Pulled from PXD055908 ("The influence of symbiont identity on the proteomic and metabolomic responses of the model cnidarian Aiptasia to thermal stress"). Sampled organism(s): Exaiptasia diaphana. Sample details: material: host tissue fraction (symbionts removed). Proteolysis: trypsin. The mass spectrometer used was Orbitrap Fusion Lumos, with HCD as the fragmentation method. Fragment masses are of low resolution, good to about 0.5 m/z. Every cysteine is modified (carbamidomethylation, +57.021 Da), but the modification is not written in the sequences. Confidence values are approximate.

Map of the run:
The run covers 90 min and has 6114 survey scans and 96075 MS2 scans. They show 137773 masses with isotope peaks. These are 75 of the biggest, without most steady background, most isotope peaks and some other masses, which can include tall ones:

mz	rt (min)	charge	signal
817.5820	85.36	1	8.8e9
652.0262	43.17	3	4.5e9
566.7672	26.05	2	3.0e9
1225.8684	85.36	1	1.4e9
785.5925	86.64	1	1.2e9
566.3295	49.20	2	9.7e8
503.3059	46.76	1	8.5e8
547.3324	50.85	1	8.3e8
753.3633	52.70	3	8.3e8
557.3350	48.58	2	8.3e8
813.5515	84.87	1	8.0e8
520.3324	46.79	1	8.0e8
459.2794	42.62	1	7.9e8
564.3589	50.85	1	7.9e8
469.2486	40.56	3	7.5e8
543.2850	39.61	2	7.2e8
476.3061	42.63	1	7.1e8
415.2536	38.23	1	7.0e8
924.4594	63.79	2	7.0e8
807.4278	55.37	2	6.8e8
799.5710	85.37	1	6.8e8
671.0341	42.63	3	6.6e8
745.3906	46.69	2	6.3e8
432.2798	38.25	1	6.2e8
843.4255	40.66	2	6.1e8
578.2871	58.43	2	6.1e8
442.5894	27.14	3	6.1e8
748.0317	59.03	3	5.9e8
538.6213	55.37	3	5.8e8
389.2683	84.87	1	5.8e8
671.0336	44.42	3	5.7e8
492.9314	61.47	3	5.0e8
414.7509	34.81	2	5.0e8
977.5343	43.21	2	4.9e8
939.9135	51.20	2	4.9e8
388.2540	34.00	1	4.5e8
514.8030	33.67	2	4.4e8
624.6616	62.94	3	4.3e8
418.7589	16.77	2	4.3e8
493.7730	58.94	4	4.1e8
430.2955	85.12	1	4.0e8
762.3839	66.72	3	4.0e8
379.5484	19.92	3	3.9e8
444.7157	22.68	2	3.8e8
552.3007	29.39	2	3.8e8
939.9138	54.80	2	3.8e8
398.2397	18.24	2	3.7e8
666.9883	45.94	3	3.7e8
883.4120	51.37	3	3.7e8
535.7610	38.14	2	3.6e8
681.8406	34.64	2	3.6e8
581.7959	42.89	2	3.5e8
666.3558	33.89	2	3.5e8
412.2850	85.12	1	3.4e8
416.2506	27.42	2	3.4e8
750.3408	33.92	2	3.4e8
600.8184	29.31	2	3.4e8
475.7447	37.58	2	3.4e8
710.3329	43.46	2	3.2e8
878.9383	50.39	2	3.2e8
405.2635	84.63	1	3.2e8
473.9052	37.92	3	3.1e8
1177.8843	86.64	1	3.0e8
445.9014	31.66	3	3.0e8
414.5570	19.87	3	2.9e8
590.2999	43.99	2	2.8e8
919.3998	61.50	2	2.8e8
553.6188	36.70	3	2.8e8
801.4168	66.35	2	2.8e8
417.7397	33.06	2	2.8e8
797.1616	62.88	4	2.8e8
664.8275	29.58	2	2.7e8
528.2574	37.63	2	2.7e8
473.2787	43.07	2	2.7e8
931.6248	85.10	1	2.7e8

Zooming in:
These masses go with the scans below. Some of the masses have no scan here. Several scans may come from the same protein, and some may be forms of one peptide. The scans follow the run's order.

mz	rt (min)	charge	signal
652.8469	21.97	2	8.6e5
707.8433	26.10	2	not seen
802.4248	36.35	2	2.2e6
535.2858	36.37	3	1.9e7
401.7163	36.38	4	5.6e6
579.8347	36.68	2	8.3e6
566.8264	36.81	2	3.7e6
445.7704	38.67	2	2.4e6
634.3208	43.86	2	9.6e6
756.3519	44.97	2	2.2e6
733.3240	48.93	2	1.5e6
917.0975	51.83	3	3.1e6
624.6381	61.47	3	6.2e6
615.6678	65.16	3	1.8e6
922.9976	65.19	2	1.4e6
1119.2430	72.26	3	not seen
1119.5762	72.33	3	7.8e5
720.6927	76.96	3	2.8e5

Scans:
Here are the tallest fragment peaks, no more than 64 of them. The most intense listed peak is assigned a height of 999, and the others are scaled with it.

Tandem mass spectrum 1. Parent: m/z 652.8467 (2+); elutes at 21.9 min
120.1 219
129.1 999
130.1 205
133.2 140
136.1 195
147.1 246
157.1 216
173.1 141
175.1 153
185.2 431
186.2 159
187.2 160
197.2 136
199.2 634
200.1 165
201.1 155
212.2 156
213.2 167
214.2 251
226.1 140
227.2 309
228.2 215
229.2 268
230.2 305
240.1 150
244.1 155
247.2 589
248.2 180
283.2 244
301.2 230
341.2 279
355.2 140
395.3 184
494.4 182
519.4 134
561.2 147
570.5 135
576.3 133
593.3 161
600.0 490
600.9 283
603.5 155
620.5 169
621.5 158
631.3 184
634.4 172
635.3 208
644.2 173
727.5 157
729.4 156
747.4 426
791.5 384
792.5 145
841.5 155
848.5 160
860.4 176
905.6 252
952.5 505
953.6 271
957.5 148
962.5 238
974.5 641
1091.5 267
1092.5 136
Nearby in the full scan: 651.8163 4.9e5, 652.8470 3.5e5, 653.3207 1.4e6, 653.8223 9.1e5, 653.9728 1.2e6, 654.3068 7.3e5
Match: VNSVNPTVVM(ox)TK (confidence 0.99)
Source protein: Uncharacterized protein (A0A913XYY0)
Peak labels:
120.1 219 ?
129.1 999 y1-H2O
130.1 205 ?
133.2 140 ?
136.1 195 ?
147.1 246 y1
157.1 216 ?
173.1 141 ?
175.1 153 ?
185.2 431 ?
186.2 159 ?
187.2 160 ?
197.2 136 b2-NH3
199.2 634 ?
200.1 165 ?
201.1 155 ?
212.2 156 ?
213.2 167 ?
214.2 251 b2
226.1 140 ?
227.2 309 ?
228.2 215 ?
229.2 268 ?
230.2 305 y2-H2O
240.1 150 ?
244.1 155 ?
247.2 589 ?
248.2 180 y2
283.2 244 b3-H2O
301.2 230 b3
341.2 279 ?
355.2 140 ?
395.3 184 y3
494.4 182 ?
519.4 134 ?
561.2 147 ?
570.5 135 ?
576.3 133 y5-NH3
593.3 161 y5 or b6-H2O
600.0 490 ?
600.9 283 ?
603.5 155 y11++
620.5 169 ?
621.5 158 ?
631.3 184 ?
634.4 172 ?
635.3 208 ?
644.2 173 ?
727.5 157 ?
729.4 156 ?
747.4 426 ?
791.5 384 y7
792.5 145 y7 isotope
841.5 155 ?
848.5 160 ?
860.4 176 ?
905.6 252 y8
952.5 505 ?
953.6 271 ?
957.5 148 ?
962.5 238 ?
974.5 641 ?
1091.5 267 y10
1092.5 136 y10 isotope

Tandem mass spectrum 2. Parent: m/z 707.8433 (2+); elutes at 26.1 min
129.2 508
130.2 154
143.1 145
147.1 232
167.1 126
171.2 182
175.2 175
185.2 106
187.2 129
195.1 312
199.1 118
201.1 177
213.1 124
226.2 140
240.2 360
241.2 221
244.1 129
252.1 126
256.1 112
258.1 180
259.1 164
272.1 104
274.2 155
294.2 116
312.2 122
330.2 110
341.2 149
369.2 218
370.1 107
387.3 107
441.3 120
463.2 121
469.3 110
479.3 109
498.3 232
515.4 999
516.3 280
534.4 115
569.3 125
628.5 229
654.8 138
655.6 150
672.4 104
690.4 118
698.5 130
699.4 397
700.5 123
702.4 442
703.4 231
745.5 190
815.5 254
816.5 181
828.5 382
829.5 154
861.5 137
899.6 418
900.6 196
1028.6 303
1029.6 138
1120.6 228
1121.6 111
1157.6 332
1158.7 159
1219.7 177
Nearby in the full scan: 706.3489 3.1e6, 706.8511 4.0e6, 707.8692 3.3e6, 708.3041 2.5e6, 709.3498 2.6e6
Match: EQEEAEAIPVGSR (confidence 0.99)
Source protein: CAP-Gly domain-containing protein (A0A913YWE2)
Peak labels:
129.2 508 ?
130.2 154 ?
143.1 145 ?
147.1 232 ?
167.1 126 ?
171.2 182 ?
175.2 175 y1
185.2 106 ?
187.2 129 ?
195.1 312 ?
199.1 118 ?
201.1 177 ?
213.1 124 ?
226.2 140 ?
240.2 360 b2-H2O
241.2 221 ?
244.1 129 ?
252.1 126 ?
256.1 112 ?
258.1 180 b2
259.1 164 ?
272.1 104 ?
274.2 155 ?
294.2 116 ?
312.2 122 ?
330.2 110 ?
341.2 149 ?
369.2 218 b3-H2O
370.1 107 ?
387.3 107 b3
441.3 120 ?
463.2 121 ?
469.3 110 ?
479.3 109 ?
498.3 232 b4-H2O
515.4 999 y5
516.3 280 b4
534.4 115 ?
569.3 125 b5-H2O
628.5 229 y6
654.8 138 ?
655.6 150 ?
672.4 104 ?
690.4 118 ?
698.5 130 ?
699.4 397 ?
700.5 123 ?
702.4 442 ?
703.4 231 ?
745.5 190 ?
815.5 254 ?
816.5 181 ?
828.5 382 y8
829.5 154 y8 isotope
861.5 137 ?
899.6 418 y9
900.6 196 y9 isotope
1028.6 303 y10
1029.6 138 y10 isotope
1120.6 228 ?
1121.6 111 ?
1157.6 332 y11
1158.7 159 y11 isotope
1219.7 177 ?

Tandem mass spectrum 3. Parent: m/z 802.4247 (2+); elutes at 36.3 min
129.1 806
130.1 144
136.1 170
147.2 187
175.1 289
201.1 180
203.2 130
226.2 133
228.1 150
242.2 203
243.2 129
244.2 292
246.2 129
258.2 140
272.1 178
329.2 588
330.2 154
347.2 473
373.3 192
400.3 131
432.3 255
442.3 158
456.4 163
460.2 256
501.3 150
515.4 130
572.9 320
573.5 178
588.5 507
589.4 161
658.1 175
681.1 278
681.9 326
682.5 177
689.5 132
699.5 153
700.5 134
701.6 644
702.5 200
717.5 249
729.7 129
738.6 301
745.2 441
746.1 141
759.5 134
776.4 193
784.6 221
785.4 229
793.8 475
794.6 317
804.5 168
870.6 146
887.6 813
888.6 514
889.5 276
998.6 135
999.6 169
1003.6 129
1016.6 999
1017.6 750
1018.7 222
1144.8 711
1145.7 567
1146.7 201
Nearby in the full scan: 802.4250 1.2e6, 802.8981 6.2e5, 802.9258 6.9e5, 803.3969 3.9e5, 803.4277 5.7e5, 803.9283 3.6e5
Match: DSSGIKEWLSTRPK (confidence 0.99)
Source protein: Uncharacterized protein (A0A913XBE6)
Peak labels:
129.1 806 y1-H2O
130.1 144 ?
136.1 170 ?
147.2 187 y1
175.1 289 a2
201.1 180 ?
203.2 130 b2
226.2 133 y2-H2O
228.1 150 ?
242.2 203 ?
243.2 129 ?
244.2 292 y2
246.2 129 ?
258.2 140 ?
272.1 178 b3-H2O
329.2 588 b4-H2O
330.2 154 ?
347.2 473 b4
373.3 192 ?
400.3 131 y3
432.3 255 a5
442.3 158 b5-H2O
456.4 163 ?
460.2 256 b5
501.3 150 y4
515.4 130 ?
572.9 320 y9++
573.5 178 ?
588.5 507 y5
589.4 161 y5 isotope
658.1 175 y11++
681.1 278 b12++
681.9 326 ?
682.5 177 ?
689.5 132 ?
699.5 153 b7-H2O
700.5 134 ?
701.6 644 y6
702.5 200 y6 isotope
717.5 249 b7
729.7 129 ?
738.6 301 ?
745.2 441 y13++
746.1 141 ?
759.5 134 ?
776.4 193 ?
784.6 221 ?
785.4 229 ?
793.8 475 precursor-H2O++
794.6 317 ?
804.5 168 ?
870.6 146 y7-NH3
887.6 813 y7
888.6 514 y7 isotope
889.5 276 ?
998.6 135 b9-H2O or y8-H2O
999.6 169 b9-NH3 or y8-NH3
1003.6 129 ?
1016.6 999 y8
1017.6 750 y8 isotope
1018.7 222 ?
1144.8 711 y9
1145.7 567 y9 isotope
1146.7 201 ?

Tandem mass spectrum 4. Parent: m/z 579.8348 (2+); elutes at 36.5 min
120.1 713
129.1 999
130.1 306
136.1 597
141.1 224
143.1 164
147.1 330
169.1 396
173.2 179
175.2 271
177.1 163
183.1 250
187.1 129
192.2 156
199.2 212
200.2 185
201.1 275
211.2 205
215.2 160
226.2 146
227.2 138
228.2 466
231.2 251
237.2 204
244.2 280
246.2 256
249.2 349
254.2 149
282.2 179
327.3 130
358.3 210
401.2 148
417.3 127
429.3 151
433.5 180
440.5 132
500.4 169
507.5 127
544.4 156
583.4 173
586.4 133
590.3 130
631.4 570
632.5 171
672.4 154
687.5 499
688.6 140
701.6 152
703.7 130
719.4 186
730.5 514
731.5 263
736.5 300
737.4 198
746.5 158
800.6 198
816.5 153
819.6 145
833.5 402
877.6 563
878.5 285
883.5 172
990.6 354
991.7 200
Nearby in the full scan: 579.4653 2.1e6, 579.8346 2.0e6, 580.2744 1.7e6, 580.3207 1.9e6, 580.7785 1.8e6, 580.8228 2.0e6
Match: APLFVGQTVAR (confidence 0.98)
Source protein: Uncharacterized protein (A0A913XYY0)
Peak labels:
120.1 713 immonium F
129.1 999 ?
130.1 306 ?
136.1 597 ?
141.1 224 a2
143.1 164 ?
147.1 330 ?
169.1 396 b2
173.2 179 ?
175.2 271 y1
177.1 163 ?
183.1 250 ?
187.1 129 ?
192.2 156 ?
199.2 212 ?
200.2 185 ?
201.1 275 ?
211.2 205 ?
215.2 160 ?
226.2 146 ?
227.2 138 ?
228.2 466 y2-H2O
231.2 251 ?
237.2 204 ?
244.2 280 ?
246.2 256 y2
249.2 349 ?
254.2 149 a3
282.2 179 b3
327.3 130 y3-H2O
358.3 210 ?
401.2 148 a4
417.3 127 ?
429.3 151 b4
433.5 180 ?
440.5 132 ?
500.4 169 a5
507.5 127 ?
544.4 156 y10++
583.4 173 ?
586.4 133 ?
590.3 130 ?
631.4 570 y6
632.5 171 y6 isotope
672.4 154 ?
687.5 499 ?
688.6 140 ?
701.6 152 ?
703.7 130 ?
719.4 186 ?
730.5 514 y7
731.5 263 y7 isotope
736.5 300 ?
737.4 198 ?
746.5 158 ?
800.6 198 ?
816.5 153 ?
819.6 145 ?
833.5 402 ?
877.6 563 y8
878.5 285 y8 isotope
883.5 172 ?
990.6 354 y9
991.7 200 y9 isotope

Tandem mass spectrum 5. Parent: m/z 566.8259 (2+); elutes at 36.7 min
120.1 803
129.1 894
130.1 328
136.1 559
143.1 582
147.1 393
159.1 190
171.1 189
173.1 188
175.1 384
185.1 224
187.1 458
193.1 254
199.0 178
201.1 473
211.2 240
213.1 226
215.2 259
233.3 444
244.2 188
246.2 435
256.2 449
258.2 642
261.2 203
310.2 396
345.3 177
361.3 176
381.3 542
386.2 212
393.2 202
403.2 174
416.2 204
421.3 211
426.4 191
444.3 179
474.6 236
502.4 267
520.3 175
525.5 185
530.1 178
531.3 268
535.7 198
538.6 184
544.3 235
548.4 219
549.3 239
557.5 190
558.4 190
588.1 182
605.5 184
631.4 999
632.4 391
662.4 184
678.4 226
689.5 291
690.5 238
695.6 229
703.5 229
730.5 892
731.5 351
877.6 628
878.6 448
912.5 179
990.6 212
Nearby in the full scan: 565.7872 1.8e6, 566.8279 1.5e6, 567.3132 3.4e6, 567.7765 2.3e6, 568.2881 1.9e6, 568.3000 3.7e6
Match: AALFVSQAVAR (confidence 0.99)
Source protein: Uncharacterized protein (A0A913XYY0)
Peak labels:
120.1 803 immonium F
129.1 894 ?
130.1 328 ?
136.1 559 ?
143.1 582 b2
147.1 393 ?
159.1 190 ?
171.1 189 ?
173.1 188 ?
175.1 384 y1
185.1 224 ?
187.1 458 ?
193.1 254 ?
199.0 178 ?
201.1 473 ?
211.2 240 ?
213.1 226 ?
215.2 259 ?
233.3 444 ?
244.2 188 ?
246.2 435 y2
256.2 449 b3
258.2 642 ?
261.2 203 ?
310.2 396 ?
345.3 177 y3
361.3 176 ?
381.3 542 ?
386.2 212 ?
393.2 202 ?
403.2 174 b4
416.2 204 y4
421.3 211 ?
426.4 191 ?
444.3 179 ?
474.6 236 ?
502.4 267 b5
520.3 175 ?
525.5 185 ?
530.1 178 ?
531.3 268 y10++
535.7 198 ?
538.6 184 ?
544.3 235 y5
548.4 219 ?
549.3 239 ?
557.5 190 ?
558.4 190 ?
588.1 182 ?
605.5 184 ?
631.4 999 y6
632.4 391 y6 isotope
662.4 184 ?
678.4 226 ?
689.5 291 a7
690.5 238 ?
695.6 229 ?
703.5 229 ?
730.5 892 y7
731.5 351 y7 isotope
877.6 628 y8
878.6 448 y8 isotope
912.5 179 ?
990.6 212 y9

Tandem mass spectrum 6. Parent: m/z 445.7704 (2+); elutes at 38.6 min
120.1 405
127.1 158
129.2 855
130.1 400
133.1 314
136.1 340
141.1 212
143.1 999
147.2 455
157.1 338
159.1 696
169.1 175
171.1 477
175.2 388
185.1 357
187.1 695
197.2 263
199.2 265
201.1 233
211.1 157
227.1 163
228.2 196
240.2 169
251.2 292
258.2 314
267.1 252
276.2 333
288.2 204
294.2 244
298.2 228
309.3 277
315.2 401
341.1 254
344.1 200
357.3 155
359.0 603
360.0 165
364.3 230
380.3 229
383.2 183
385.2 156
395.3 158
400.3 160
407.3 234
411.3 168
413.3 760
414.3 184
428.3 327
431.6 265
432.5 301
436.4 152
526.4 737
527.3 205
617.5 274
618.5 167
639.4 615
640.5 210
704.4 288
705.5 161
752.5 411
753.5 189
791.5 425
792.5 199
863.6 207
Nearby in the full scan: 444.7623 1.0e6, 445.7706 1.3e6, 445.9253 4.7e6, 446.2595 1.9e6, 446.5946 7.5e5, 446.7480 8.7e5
Match: unassigned

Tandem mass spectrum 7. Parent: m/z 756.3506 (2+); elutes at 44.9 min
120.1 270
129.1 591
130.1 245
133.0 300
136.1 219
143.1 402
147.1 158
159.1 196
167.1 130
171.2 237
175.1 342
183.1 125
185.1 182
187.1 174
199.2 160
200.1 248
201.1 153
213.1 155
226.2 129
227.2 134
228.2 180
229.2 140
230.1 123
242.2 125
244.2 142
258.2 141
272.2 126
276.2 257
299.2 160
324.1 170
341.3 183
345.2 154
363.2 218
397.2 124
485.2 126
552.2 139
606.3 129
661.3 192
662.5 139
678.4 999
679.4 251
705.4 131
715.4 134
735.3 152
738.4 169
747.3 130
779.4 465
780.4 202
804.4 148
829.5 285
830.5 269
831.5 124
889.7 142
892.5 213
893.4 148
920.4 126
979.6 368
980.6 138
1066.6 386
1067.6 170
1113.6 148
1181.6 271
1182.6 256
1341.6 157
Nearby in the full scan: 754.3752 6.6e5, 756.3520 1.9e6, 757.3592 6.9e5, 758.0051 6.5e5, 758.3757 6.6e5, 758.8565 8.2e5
Match: AVCDSSLTPGWYR (confidence 0.99)
Source protein: SUEL-type lectin domain-containing protein (A0A913XLD9)
Peak labels:
120.1 270 ?
129.1 591 ?
130.1 245 ?
133.0 300 ?
136.1 219 immonium Y
143.1 402 a2
147.1 158 ?
159.1 196 immonium W
167.1 130 ?
171.2 237 b2
175.1 342 y1
183.1 125 ?
185.1 182 ?
187.1 174 ?
199.2 160 ?
200.1 248 ?
201.1 153 ?
213.1 155 ?
226.2 129 ?
227.2 134 ?
228.2 180 ?
229.2 140 ?
230.1 123 ?
242.2 125 ?
244.2 142 ?
258.2 141 ?
272.2 126 ?
276.2 257 ?
299.2 160 ?
324.1 170 ?
341.3 183 ?
345.2 154 ?
363.2 218 ?
397.2 124 ?
485.2 126 ?
552.2 139 ?
606.3 129 ?
661.3 192 y5-NH3
662.5 139 ?
678.4 999 y5
679.4 251 y5 isotope
705.4 131 ?
715.4 134 b7-H2O
735.3 152 ?
738.4 169 ?
747.3 130 precursor-H2O++
779.4 465 y6
780.4 202 y6 isotope
804.4 148 ?
829.5 285 ?
830.5 269 ?
831.5 124 ?
889.7 142 ?
892.5 213 y7
893.4 148 y7 isotope
920.4 126 ?
979.6 368 y8
980.6 138 y8 isotope
1066.6 386 y9
1067.6 170 y9 isotope
1113.6 148 ?
1181.6 271 y10
1182.6 256 ?
1341.6 157 y11

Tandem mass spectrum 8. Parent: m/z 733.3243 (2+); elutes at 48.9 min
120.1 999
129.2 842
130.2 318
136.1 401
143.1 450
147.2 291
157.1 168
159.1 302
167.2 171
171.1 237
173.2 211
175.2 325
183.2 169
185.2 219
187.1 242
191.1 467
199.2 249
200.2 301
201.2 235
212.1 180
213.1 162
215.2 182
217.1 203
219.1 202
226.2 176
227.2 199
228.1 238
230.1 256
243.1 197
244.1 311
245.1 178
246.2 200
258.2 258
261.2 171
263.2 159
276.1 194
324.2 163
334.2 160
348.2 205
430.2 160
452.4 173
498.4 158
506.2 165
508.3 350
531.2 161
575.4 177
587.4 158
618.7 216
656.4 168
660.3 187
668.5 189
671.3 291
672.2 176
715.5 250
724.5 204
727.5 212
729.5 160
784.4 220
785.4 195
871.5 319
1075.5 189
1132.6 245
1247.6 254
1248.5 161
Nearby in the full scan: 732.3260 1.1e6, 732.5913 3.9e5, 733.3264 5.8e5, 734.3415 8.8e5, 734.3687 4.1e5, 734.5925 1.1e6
Match: AFDGGFSLYCSNK (confidence 0.99)
Source protein: Uncharacterized protein (A0A913XYY0)
Peak labels:
120.1 999 immonium F
129.2 842 y1-H2O
130.2 318 ?
136.1 401 immonium Y
143.1 450 ?
147.2 291 y1
157.1 168 ?
159.1 302 ?
167.2 171 ?
171.1 237 ?
173.2 211 ?
175.2 325 ?
183.2 169 ?
185.2 219 ?
187.1 242 ?
191.1 467 a2
199.2 249 ?
200.2 301 ?
201.2 235 ?
212.1 180 ?
213.1 162 ?
215.2 182 ?
217.1 203 ?
219.1 202 b2
226.2 176 ?
227.2 199 ?
228.1 238 ?
230.1 256 ?
243.1 197 y2-H2O
244.1 311 ?
245.1 178 ?
246.2 200 ?
258.2 258 ?
261.2 171 y2
263.2 159 ?
276.1 194 ?
324.2 163 ?
334.2 160 b3
348.2 205 y3
430.2 160 b5-H2O
452.4 173 ?
498.4 158 ?
506.2 165 ?
508.3 350 y4
531.2 161 ?
575.4 177 ?
587.4 158 ?
618.7 216 ?
656.4 168 ?
660.3 187 ?
668.5 189 ?
671.3 291 y5
672.2 176 ?
715.5 250 ?
724.5 204 precursor-H2O++
727.5 212 ?
729.5 160 ?
784.4 220 y6
785.4 195 ?
871.5 319 y7
1075.5 189 y9
1132.6 245 y10
1247.6 254 y11
1248.5 161 y11 isotope

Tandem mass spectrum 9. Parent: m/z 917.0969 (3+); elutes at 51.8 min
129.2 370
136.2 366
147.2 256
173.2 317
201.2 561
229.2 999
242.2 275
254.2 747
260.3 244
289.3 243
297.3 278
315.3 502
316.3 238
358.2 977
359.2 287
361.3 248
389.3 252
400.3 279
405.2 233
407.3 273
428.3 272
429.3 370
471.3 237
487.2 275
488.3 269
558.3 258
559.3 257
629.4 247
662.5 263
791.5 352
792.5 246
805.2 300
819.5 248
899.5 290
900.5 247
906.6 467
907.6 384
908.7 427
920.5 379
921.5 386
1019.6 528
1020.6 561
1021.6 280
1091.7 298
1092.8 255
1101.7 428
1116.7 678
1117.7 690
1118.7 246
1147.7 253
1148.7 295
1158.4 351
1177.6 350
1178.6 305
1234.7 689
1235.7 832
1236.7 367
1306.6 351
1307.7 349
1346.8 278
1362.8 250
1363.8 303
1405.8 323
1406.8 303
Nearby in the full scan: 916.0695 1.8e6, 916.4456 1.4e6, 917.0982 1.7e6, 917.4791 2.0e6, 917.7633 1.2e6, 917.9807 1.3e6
Match: ATVYICEDYTCKQPVTSVEDLEK selected as M+1 (confidence 0.90)
Source protein: Spermatogenesis-associated protein 20-like TRX domain-containing protein (A0A913YRN8)
Peak labels:
129.2 370 y1-H2O
136.2 366 immonium Y
147.2 256 y1
173.2 317 b2
201.2 561 ?
229.2 999 ?
242.2 275 ?
254.2 747 b3-H2O
260.3 244 ?
289.3 243 ?
297.3 278 ?
315.3 502 ?
316.3 238 ?
358.2 977 ?
359.2 287 ?
361.3 248 ?
389.3 252 y3
400.3 279 ?
405.2 233 ?
407.3 273 a4
428.3 272 ?
429.3 370 ?
471.3 237 ?
487.2 275 y4-NH3
488.3 269 ?
558.3 258 ?
559.3 257 ?
629.4 247 ?
662.5 263 ?
791.5 352 ?
792.5 246 ?
805.2 300 ?
819.5 248 y7
899.5 290 ?
900.5 247 ?
906.6 467 ?
907.6 384 ?
908.7 427 ?
920.5 379 y8
921.5 386 ?
1019.6 528 y9
1020.6 561 ?
1021.6 280 ?
1091.7 298 ?
1092.8 255 ?
1101.7 428 ?
1116.7 678 y10
1117.7 690 ?
1118.7 246 ?
1147.7 253 ?
1148.7 295 y19-H2O++
1158.4 351 ?
1177.6 350 ?
1178.6 305 ?
1234.7 689 ?
1235.7 832 ?
1236.7 367 ?
1306.6 351 ?
1307.7 349 ?
1346.8 278 ?
1362.8 250 ?
1363.8 303 ?
1405.8 323 ?
1406.8 303 ?

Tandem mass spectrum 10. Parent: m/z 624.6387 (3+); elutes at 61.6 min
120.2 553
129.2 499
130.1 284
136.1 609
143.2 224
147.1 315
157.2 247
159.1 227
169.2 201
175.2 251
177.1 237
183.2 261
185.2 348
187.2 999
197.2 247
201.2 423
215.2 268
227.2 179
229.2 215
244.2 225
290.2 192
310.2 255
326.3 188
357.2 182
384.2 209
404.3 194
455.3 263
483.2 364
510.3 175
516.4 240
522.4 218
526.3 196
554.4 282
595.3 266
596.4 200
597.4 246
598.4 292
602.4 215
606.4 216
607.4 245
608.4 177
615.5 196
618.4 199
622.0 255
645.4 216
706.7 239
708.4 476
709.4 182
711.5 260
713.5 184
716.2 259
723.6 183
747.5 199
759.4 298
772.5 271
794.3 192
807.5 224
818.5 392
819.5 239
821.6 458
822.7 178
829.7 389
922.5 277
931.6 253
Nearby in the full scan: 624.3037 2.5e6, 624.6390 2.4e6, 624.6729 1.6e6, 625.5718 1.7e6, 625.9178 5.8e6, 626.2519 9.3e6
Match: none found

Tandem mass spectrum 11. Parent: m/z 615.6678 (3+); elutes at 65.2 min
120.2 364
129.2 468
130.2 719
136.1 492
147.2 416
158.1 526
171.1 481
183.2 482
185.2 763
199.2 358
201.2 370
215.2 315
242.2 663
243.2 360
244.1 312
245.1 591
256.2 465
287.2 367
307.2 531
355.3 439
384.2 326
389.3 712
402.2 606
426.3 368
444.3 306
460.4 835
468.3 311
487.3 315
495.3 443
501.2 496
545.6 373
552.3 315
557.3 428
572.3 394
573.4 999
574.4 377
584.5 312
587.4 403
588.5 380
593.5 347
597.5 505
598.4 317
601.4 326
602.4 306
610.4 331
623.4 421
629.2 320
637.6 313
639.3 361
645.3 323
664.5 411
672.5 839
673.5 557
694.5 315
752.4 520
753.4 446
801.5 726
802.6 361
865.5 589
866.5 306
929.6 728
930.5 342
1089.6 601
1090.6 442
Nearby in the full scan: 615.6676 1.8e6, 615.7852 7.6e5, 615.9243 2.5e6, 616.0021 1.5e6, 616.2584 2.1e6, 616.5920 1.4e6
Match: STAIALAQCGAEVIALTR (confidence 0.99)
Source protein: Uncharacterized protein (A0A913XYY0)
Peak labels:
120.2 364 ?
129.2 468 ?
130.2 719 ?
136.1 492 ?
147.2 416 ?
158.1 526 ?
171.1 481 ?
183.2 482 ?
185.2 763 ?
199.2 358 ?
201.2 370 ?
215.2 315 ?
242.2 663 ?
243.2 360 ?
244.1 312 ?
245.1 591 ?
256.2 465 ?
287.2 367 ?
307.2 531 ?
355.3 439 ?
384.2 326 ?
389.3 712 y3
402.2 606 ?
426.3 368 ?
444.3 306 b5
460.4 835 y4
468.3 311 ?
487.3 315 b10++
495.3 443 ?
501.2 496 ?
545.6 373 y10++
552.3 315 ?
557.3 428 b6
572.3 394 ?
573.4 999 y5
574.4 377 y5 isotope
584.5 312 ?
587.4 403 b12++
588.5 380 ?
593.5 347 ?
597.5 505 ?
598.4 317 ?
601.4 326 ?
602.4 306 ?
610.4 331 ?
623.4 421 ?
629.2 320 ?
637.6 313 ?
639.3 361 ?
645.3 323 ?
664.5 411 ?
672.5 839 y6
673.5 557 ?
694.5 315 ?
752.4 520 ?
753.4 446 ?
801.5 726 y7
802.6 361 y7 isotope
865.5 589 ?
866.5 306 ?
929.6 728 y9
930.5 342 y9 isotope
1089.6 601 y10
1090.6 442 y10 isotope

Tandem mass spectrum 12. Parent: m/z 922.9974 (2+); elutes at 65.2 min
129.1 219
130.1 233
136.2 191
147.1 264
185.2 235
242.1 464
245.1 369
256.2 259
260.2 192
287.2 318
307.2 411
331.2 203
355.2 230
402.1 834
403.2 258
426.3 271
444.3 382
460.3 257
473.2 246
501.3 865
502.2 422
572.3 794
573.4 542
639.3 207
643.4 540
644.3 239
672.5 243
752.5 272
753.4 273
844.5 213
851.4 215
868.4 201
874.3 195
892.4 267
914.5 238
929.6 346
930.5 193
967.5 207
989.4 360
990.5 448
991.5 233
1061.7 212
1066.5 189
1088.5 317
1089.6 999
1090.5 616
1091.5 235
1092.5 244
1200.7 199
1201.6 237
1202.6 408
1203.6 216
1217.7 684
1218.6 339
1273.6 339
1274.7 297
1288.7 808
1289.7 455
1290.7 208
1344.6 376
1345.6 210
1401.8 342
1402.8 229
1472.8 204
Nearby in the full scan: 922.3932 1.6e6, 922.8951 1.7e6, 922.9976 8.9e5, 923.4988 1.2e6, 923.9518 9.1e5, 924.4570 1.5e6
The same neutral mass as scan 11, at another charge and at about the same time. Shared peaks include that scan's b5, y4, y6, y9 and y10.
Match: STAIALAQCGAEVIALTR (confidence 0.99)
Source protein: Uncharacterized protein (A0A913XYY0)
Peak labels:
129.1 219 ?
130.1 233 ?
136.2 191 ?
147.1 264 ?
185.2 235 ?
242.1 464 b3-H2O
245.1 369 ?
256.2 259 ?
260.2 192 b3
287.2 318 ?
307.2 411 ?
331.2 203 ?
355.2 230 b4-H2O
402.1 834 ?
403.2 258 ?
426.3 271 b5-H2O
444.3 382 b5
460.3 257 y4
473.2 246 ?
501.3 865 ?
502.2 422 ?
572.3 794 ?
573.4 542 ?
639.3 207 ?
643.4 540 ?
644.3 239 ?
672.5 243 y6
752.5 272 ?
753.4 273 ?
844.5 213 ?
851.4 215 ?
868.4 201 ?
874.3 195 ?
892.4 267 ?
914.5 238 ?
929.6 346 y9
930.5 193 y9 isotope
967.5 207 ?
989.4 360 ?
990.5 448 ?
991.5 233 ?
1061.7 212 ?
1066.5 189 ?
1088.5 317 ?
1089.6 999 y10
1090.5 616 y10 isotope
1091.5 235 ?
1092.5 244 ?
1200.7 199 y11-NH3
1201.6 237 ?
1202.6 408 ?
1203.6 216 ?
1217.7 684 y11
1218.6 339 y11 isotope
1273.6 339 ?
1274.7 297 ?
1288.7 808 y12
1289.7 455 y12 isotope
1290.7 208 ?
1344.6 376 ?
1345.6 210 ?
1401.8 342 y13
1402.8 229 y13 isotope
1472.8 204 y14

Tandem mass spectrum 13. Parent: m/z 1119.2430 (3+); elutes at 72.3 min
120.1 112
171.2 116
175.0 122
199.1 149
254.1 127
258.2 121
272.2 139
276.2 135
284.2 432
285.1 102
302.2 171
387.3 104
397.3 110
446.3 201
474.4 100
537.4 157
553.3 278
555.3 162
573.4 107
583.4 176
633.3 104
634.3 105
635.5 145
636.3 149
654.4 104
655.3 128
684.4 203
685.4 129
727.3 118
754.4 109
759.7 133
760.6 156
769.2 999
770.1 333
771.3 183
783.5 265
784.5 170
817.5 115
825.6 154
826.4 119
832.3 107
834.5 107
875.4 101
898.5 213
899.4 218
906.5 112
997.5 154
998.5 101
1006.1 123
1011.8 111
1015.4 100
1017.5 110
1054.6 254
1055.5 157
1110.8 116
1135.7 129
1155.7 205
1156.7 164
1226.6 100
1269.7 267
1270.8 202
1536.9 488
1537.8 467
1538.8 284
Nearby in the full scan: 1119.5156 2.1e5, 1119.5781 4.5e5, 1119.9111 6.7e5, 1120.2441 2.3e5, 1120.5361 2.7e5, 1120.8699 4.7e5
Match: TSILTGVANDDGSGFLGTIPGINTGVDVTHGLTR (confidence 0.90)
Source protein: Carboxylic ester hydrolase (A0A913WX74)
Peak labels:
120.1 112 immonium F
171.2 116 ?
175.0 122 y1
199.1 149 ?
254.1 127 ?
258.2 121 y2-H2O
272.2 139 ?
276.2 135 y2
284.2 432 b3-H2O
285.1 102 ?
302.2 171 b3
387.3 104 a4
397.3 110 b4-H2O
446.3 201 y4
474.4 100 ?
537.4 157 ?
553.3 278 ?
555.3 162 b6-H2O
573.4 107 b6
583.4 176 y5
633.3 104 ?
634.3 105 ?
635.5 145 ?
636.3 149 ?
654.4 104 b7-H2O
655.3 128 ?
684.4 203 y6
685.4 129 ?
727.3 118 ?
754.4 109 ?
759.7 133 ?
760.6 156 ?
769.2 999 y15++
770.1 333 ?
771.3 183 ?
783.5 265 y7
784.5 170 y7 isotope
817.5 115 ?
825.6 154 y16++
826.4 119 ?
832.3 107 ?
834.5 107 ?
875.4 101 ?
898.5 213 y8
899.4 218 ?
906.5 112 ?
997.5 154 y9
998.5 101 y9 isotope
1006.1 123 ?
1011.8 111 ?
1015.4 100 ?
1017.5 110 ?
1054.6 254 y10
1055.5 157 y10 isotope
1110.8 116 ?
1135.7 129 ?
1155.7 205 y11
1156.7 164 y11 isotope
1226.6 100 ?
1269.7 267 y12
1270.8 202 y12 isotope
1536.9 488 y15
1537.8 467 y15 isotope
1538.8 284 ?

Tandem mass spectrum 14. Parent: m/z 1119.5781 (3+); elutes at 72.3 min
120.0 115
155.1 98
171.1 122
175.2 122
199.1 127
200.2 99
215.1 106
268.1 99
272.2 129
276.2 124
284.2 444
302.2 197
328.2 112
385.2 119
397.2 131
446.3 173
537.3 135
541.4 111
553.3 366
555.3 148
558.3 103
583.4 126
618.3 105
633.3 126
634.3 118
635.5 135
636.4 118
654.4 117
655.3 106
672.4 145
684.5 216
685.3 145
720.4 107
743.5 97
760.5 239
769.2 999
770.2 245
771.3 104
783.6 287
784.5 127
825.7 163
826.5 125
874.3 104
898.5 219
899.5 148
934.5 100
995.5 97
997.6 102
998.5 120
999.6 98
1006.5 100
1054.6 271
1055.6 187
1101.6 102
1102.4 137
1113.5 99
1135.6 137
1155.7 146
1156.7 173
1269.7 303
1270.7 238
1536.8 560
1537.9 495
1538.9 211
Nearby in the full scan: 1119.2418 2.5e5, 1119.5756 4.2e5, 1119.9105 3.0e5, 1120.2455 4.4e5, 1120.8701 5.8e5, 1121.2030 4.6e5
Match: TSILTGVANDDGSGFLGTIPGINTGVDVTHGLTR selected as M+1 (confidence 0.98)
Source protein: Carboxylic ester hydrolase (A0A913WX74)
Peak labels:
120.0 115 immonium F
155.1 98 ?
171.1 122 b2-H2O
175.2 122 y1
199.1 127 ?
200.2 99 ?
215.1 106 ?
268.1 99 ?
272.2 129 ?
276.2 124 y2
284.2 444 b3-H2O
302.2 197 b3
328.2 112 ?
385.2 119 ?
397.2 131 b4-H2O
446.3 173 y4
537.3 135 ?
541.4 111 ?
553.3 366 ?
555.3 148 b6-H2O
558.3 103 ?
583.4 126 y5
618.3 105 ?
633.3 126 ?
634.3 118 ?
635.5 135 ?
636.4 118 ?
654.4 117 b7-H2O
655.3 106 ?
672.4 145 b7
684.5 216 y6
685.3 145 ?
720.4 107 y14++
743.5 97 b8
760.5 239 ?
769.2 999 y15++
770.2 245 ?
771.3 104 ?
783.6 287 y7
784.5 127 y7 isotope
825.7 163 y16++
826.5 125 ?
874.3 104 ?
898.5 219 y8
899.5 148 y8 isotope
934.5 100 ?
995.5 97 ?
997.6 102 y9
998.5 120 ?
999.6 98 ?
1006.5 100 ?
1054.6 271 y10
1055.6 187 y10 isotope
1101.6 102 ?
1102.4 137 ?
1113.5 99 precursor-H2O+++
1135.6 137 ?
1155.7 146 y11
1156.7 173 ?
1269.7 303 y12
1270.7 238 ?
1536.8 560 y15
1537.9 495 y15 isotope
1538.9 211 ?

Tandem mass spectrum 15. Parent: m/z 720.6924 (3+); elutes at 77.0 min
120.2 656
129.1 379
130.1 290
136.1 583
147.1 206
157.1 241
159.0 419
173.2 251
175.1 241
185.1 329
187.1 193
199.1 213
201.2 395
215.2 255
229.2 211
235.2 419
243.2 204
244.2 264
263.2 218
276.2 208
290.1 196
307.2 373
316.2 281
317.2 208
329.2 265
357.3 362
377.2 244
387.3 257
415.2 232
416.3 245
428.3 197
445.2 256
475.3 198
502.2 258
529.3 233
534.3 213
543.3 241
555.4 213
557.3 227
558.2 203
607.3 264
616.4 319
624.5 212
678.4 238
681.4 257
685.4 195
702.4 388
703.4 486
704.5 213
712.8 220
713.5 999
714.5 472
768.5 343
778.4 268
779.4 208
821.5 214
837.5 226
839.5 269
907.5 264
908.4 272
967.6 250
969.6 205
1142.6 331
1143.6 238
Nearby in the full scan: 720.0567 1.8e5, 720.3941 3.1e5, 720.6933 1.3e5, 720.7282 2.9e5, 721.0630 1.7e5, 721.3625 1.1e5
Match: no reliable match

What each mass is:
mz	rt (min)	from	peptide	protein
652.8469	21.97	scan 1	VNSVNPTVVM(ox)TK	Uncharacterized protein (A0A913XYY0)
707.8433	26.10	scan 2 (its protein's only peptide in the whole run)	EQEEAEAIPVGSR	CAP-Gly domain-containing protein (A0A913YWE2) (rests on one peptide)
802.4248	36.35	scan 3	DSSGIKEWLSTRPK	Uncharacterized protein (A0A913XBE6)
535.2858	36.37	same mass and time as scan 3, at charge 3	DSSGIKEWLSTRPK	Uncharacterized protein (A0A913XBE6)
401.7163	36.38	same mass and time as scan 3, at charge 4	DSSGIKEWLSTRPK	Uncharacterized protein (A0A913XBE6)
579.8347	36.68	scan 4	APLFVGQTVAR	Uncharacterized protein (A0A913XYY0)
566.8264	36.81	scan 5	AALFVSQAVAR	Uncharacterized protein (A0A913XYY0)
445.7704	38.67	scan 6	unlabelled	-
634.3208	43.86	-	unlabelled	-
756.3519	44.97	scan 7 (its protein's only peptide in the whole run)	AVCDSSLTPGWYR	SUEL-type lectin domain-containing protein (A0A913XLD9) (rests on one peptide)
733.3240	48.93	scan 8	AFDGGFSLYCSNK	Uncharacterized protein (A0A913XYY0)
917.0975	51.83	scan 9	ATVYICEDYTCKQPVTSVEDLEK selected as M+1	Spermatogenesis-associated protein 20-like TRX domain-containing protein (A0A913YRN8)
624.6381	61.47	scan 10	unlabelled	-
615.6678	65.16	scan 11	STAIALAQCGAEVIALTR	Uncharacterized protein (A0A913XYY0)
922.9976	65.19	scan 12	STAIALAQCGAEVIALTR	Uncharacterized protein (A0A913XYY0)
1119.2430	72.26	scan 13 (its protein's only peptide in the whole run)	TSILTGVANDDGSGFLGTIPGINTGVDVTHGLTR	Carboxylic ester hydrolase (A0A913WX74) (rests on one peptide)
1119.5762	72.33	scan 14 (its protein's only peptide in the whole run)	TSILTGVANDDGSGFLGTIPGINTGVDVTHGLTR selected as M+1	Carboxylic ester hydrolase (A0A913WX74) (rests on one peptide)
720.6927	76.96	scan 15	unlabelled	-

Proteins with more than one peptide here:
- Scans 1, 4, 5, 8, 11 and 12: 5 peptides of Uncharacterized protein (A0A913XYY0). These scans cover residues 110-120, 328-345, 416-426, 448-460 and 481-492 of its 552 residues.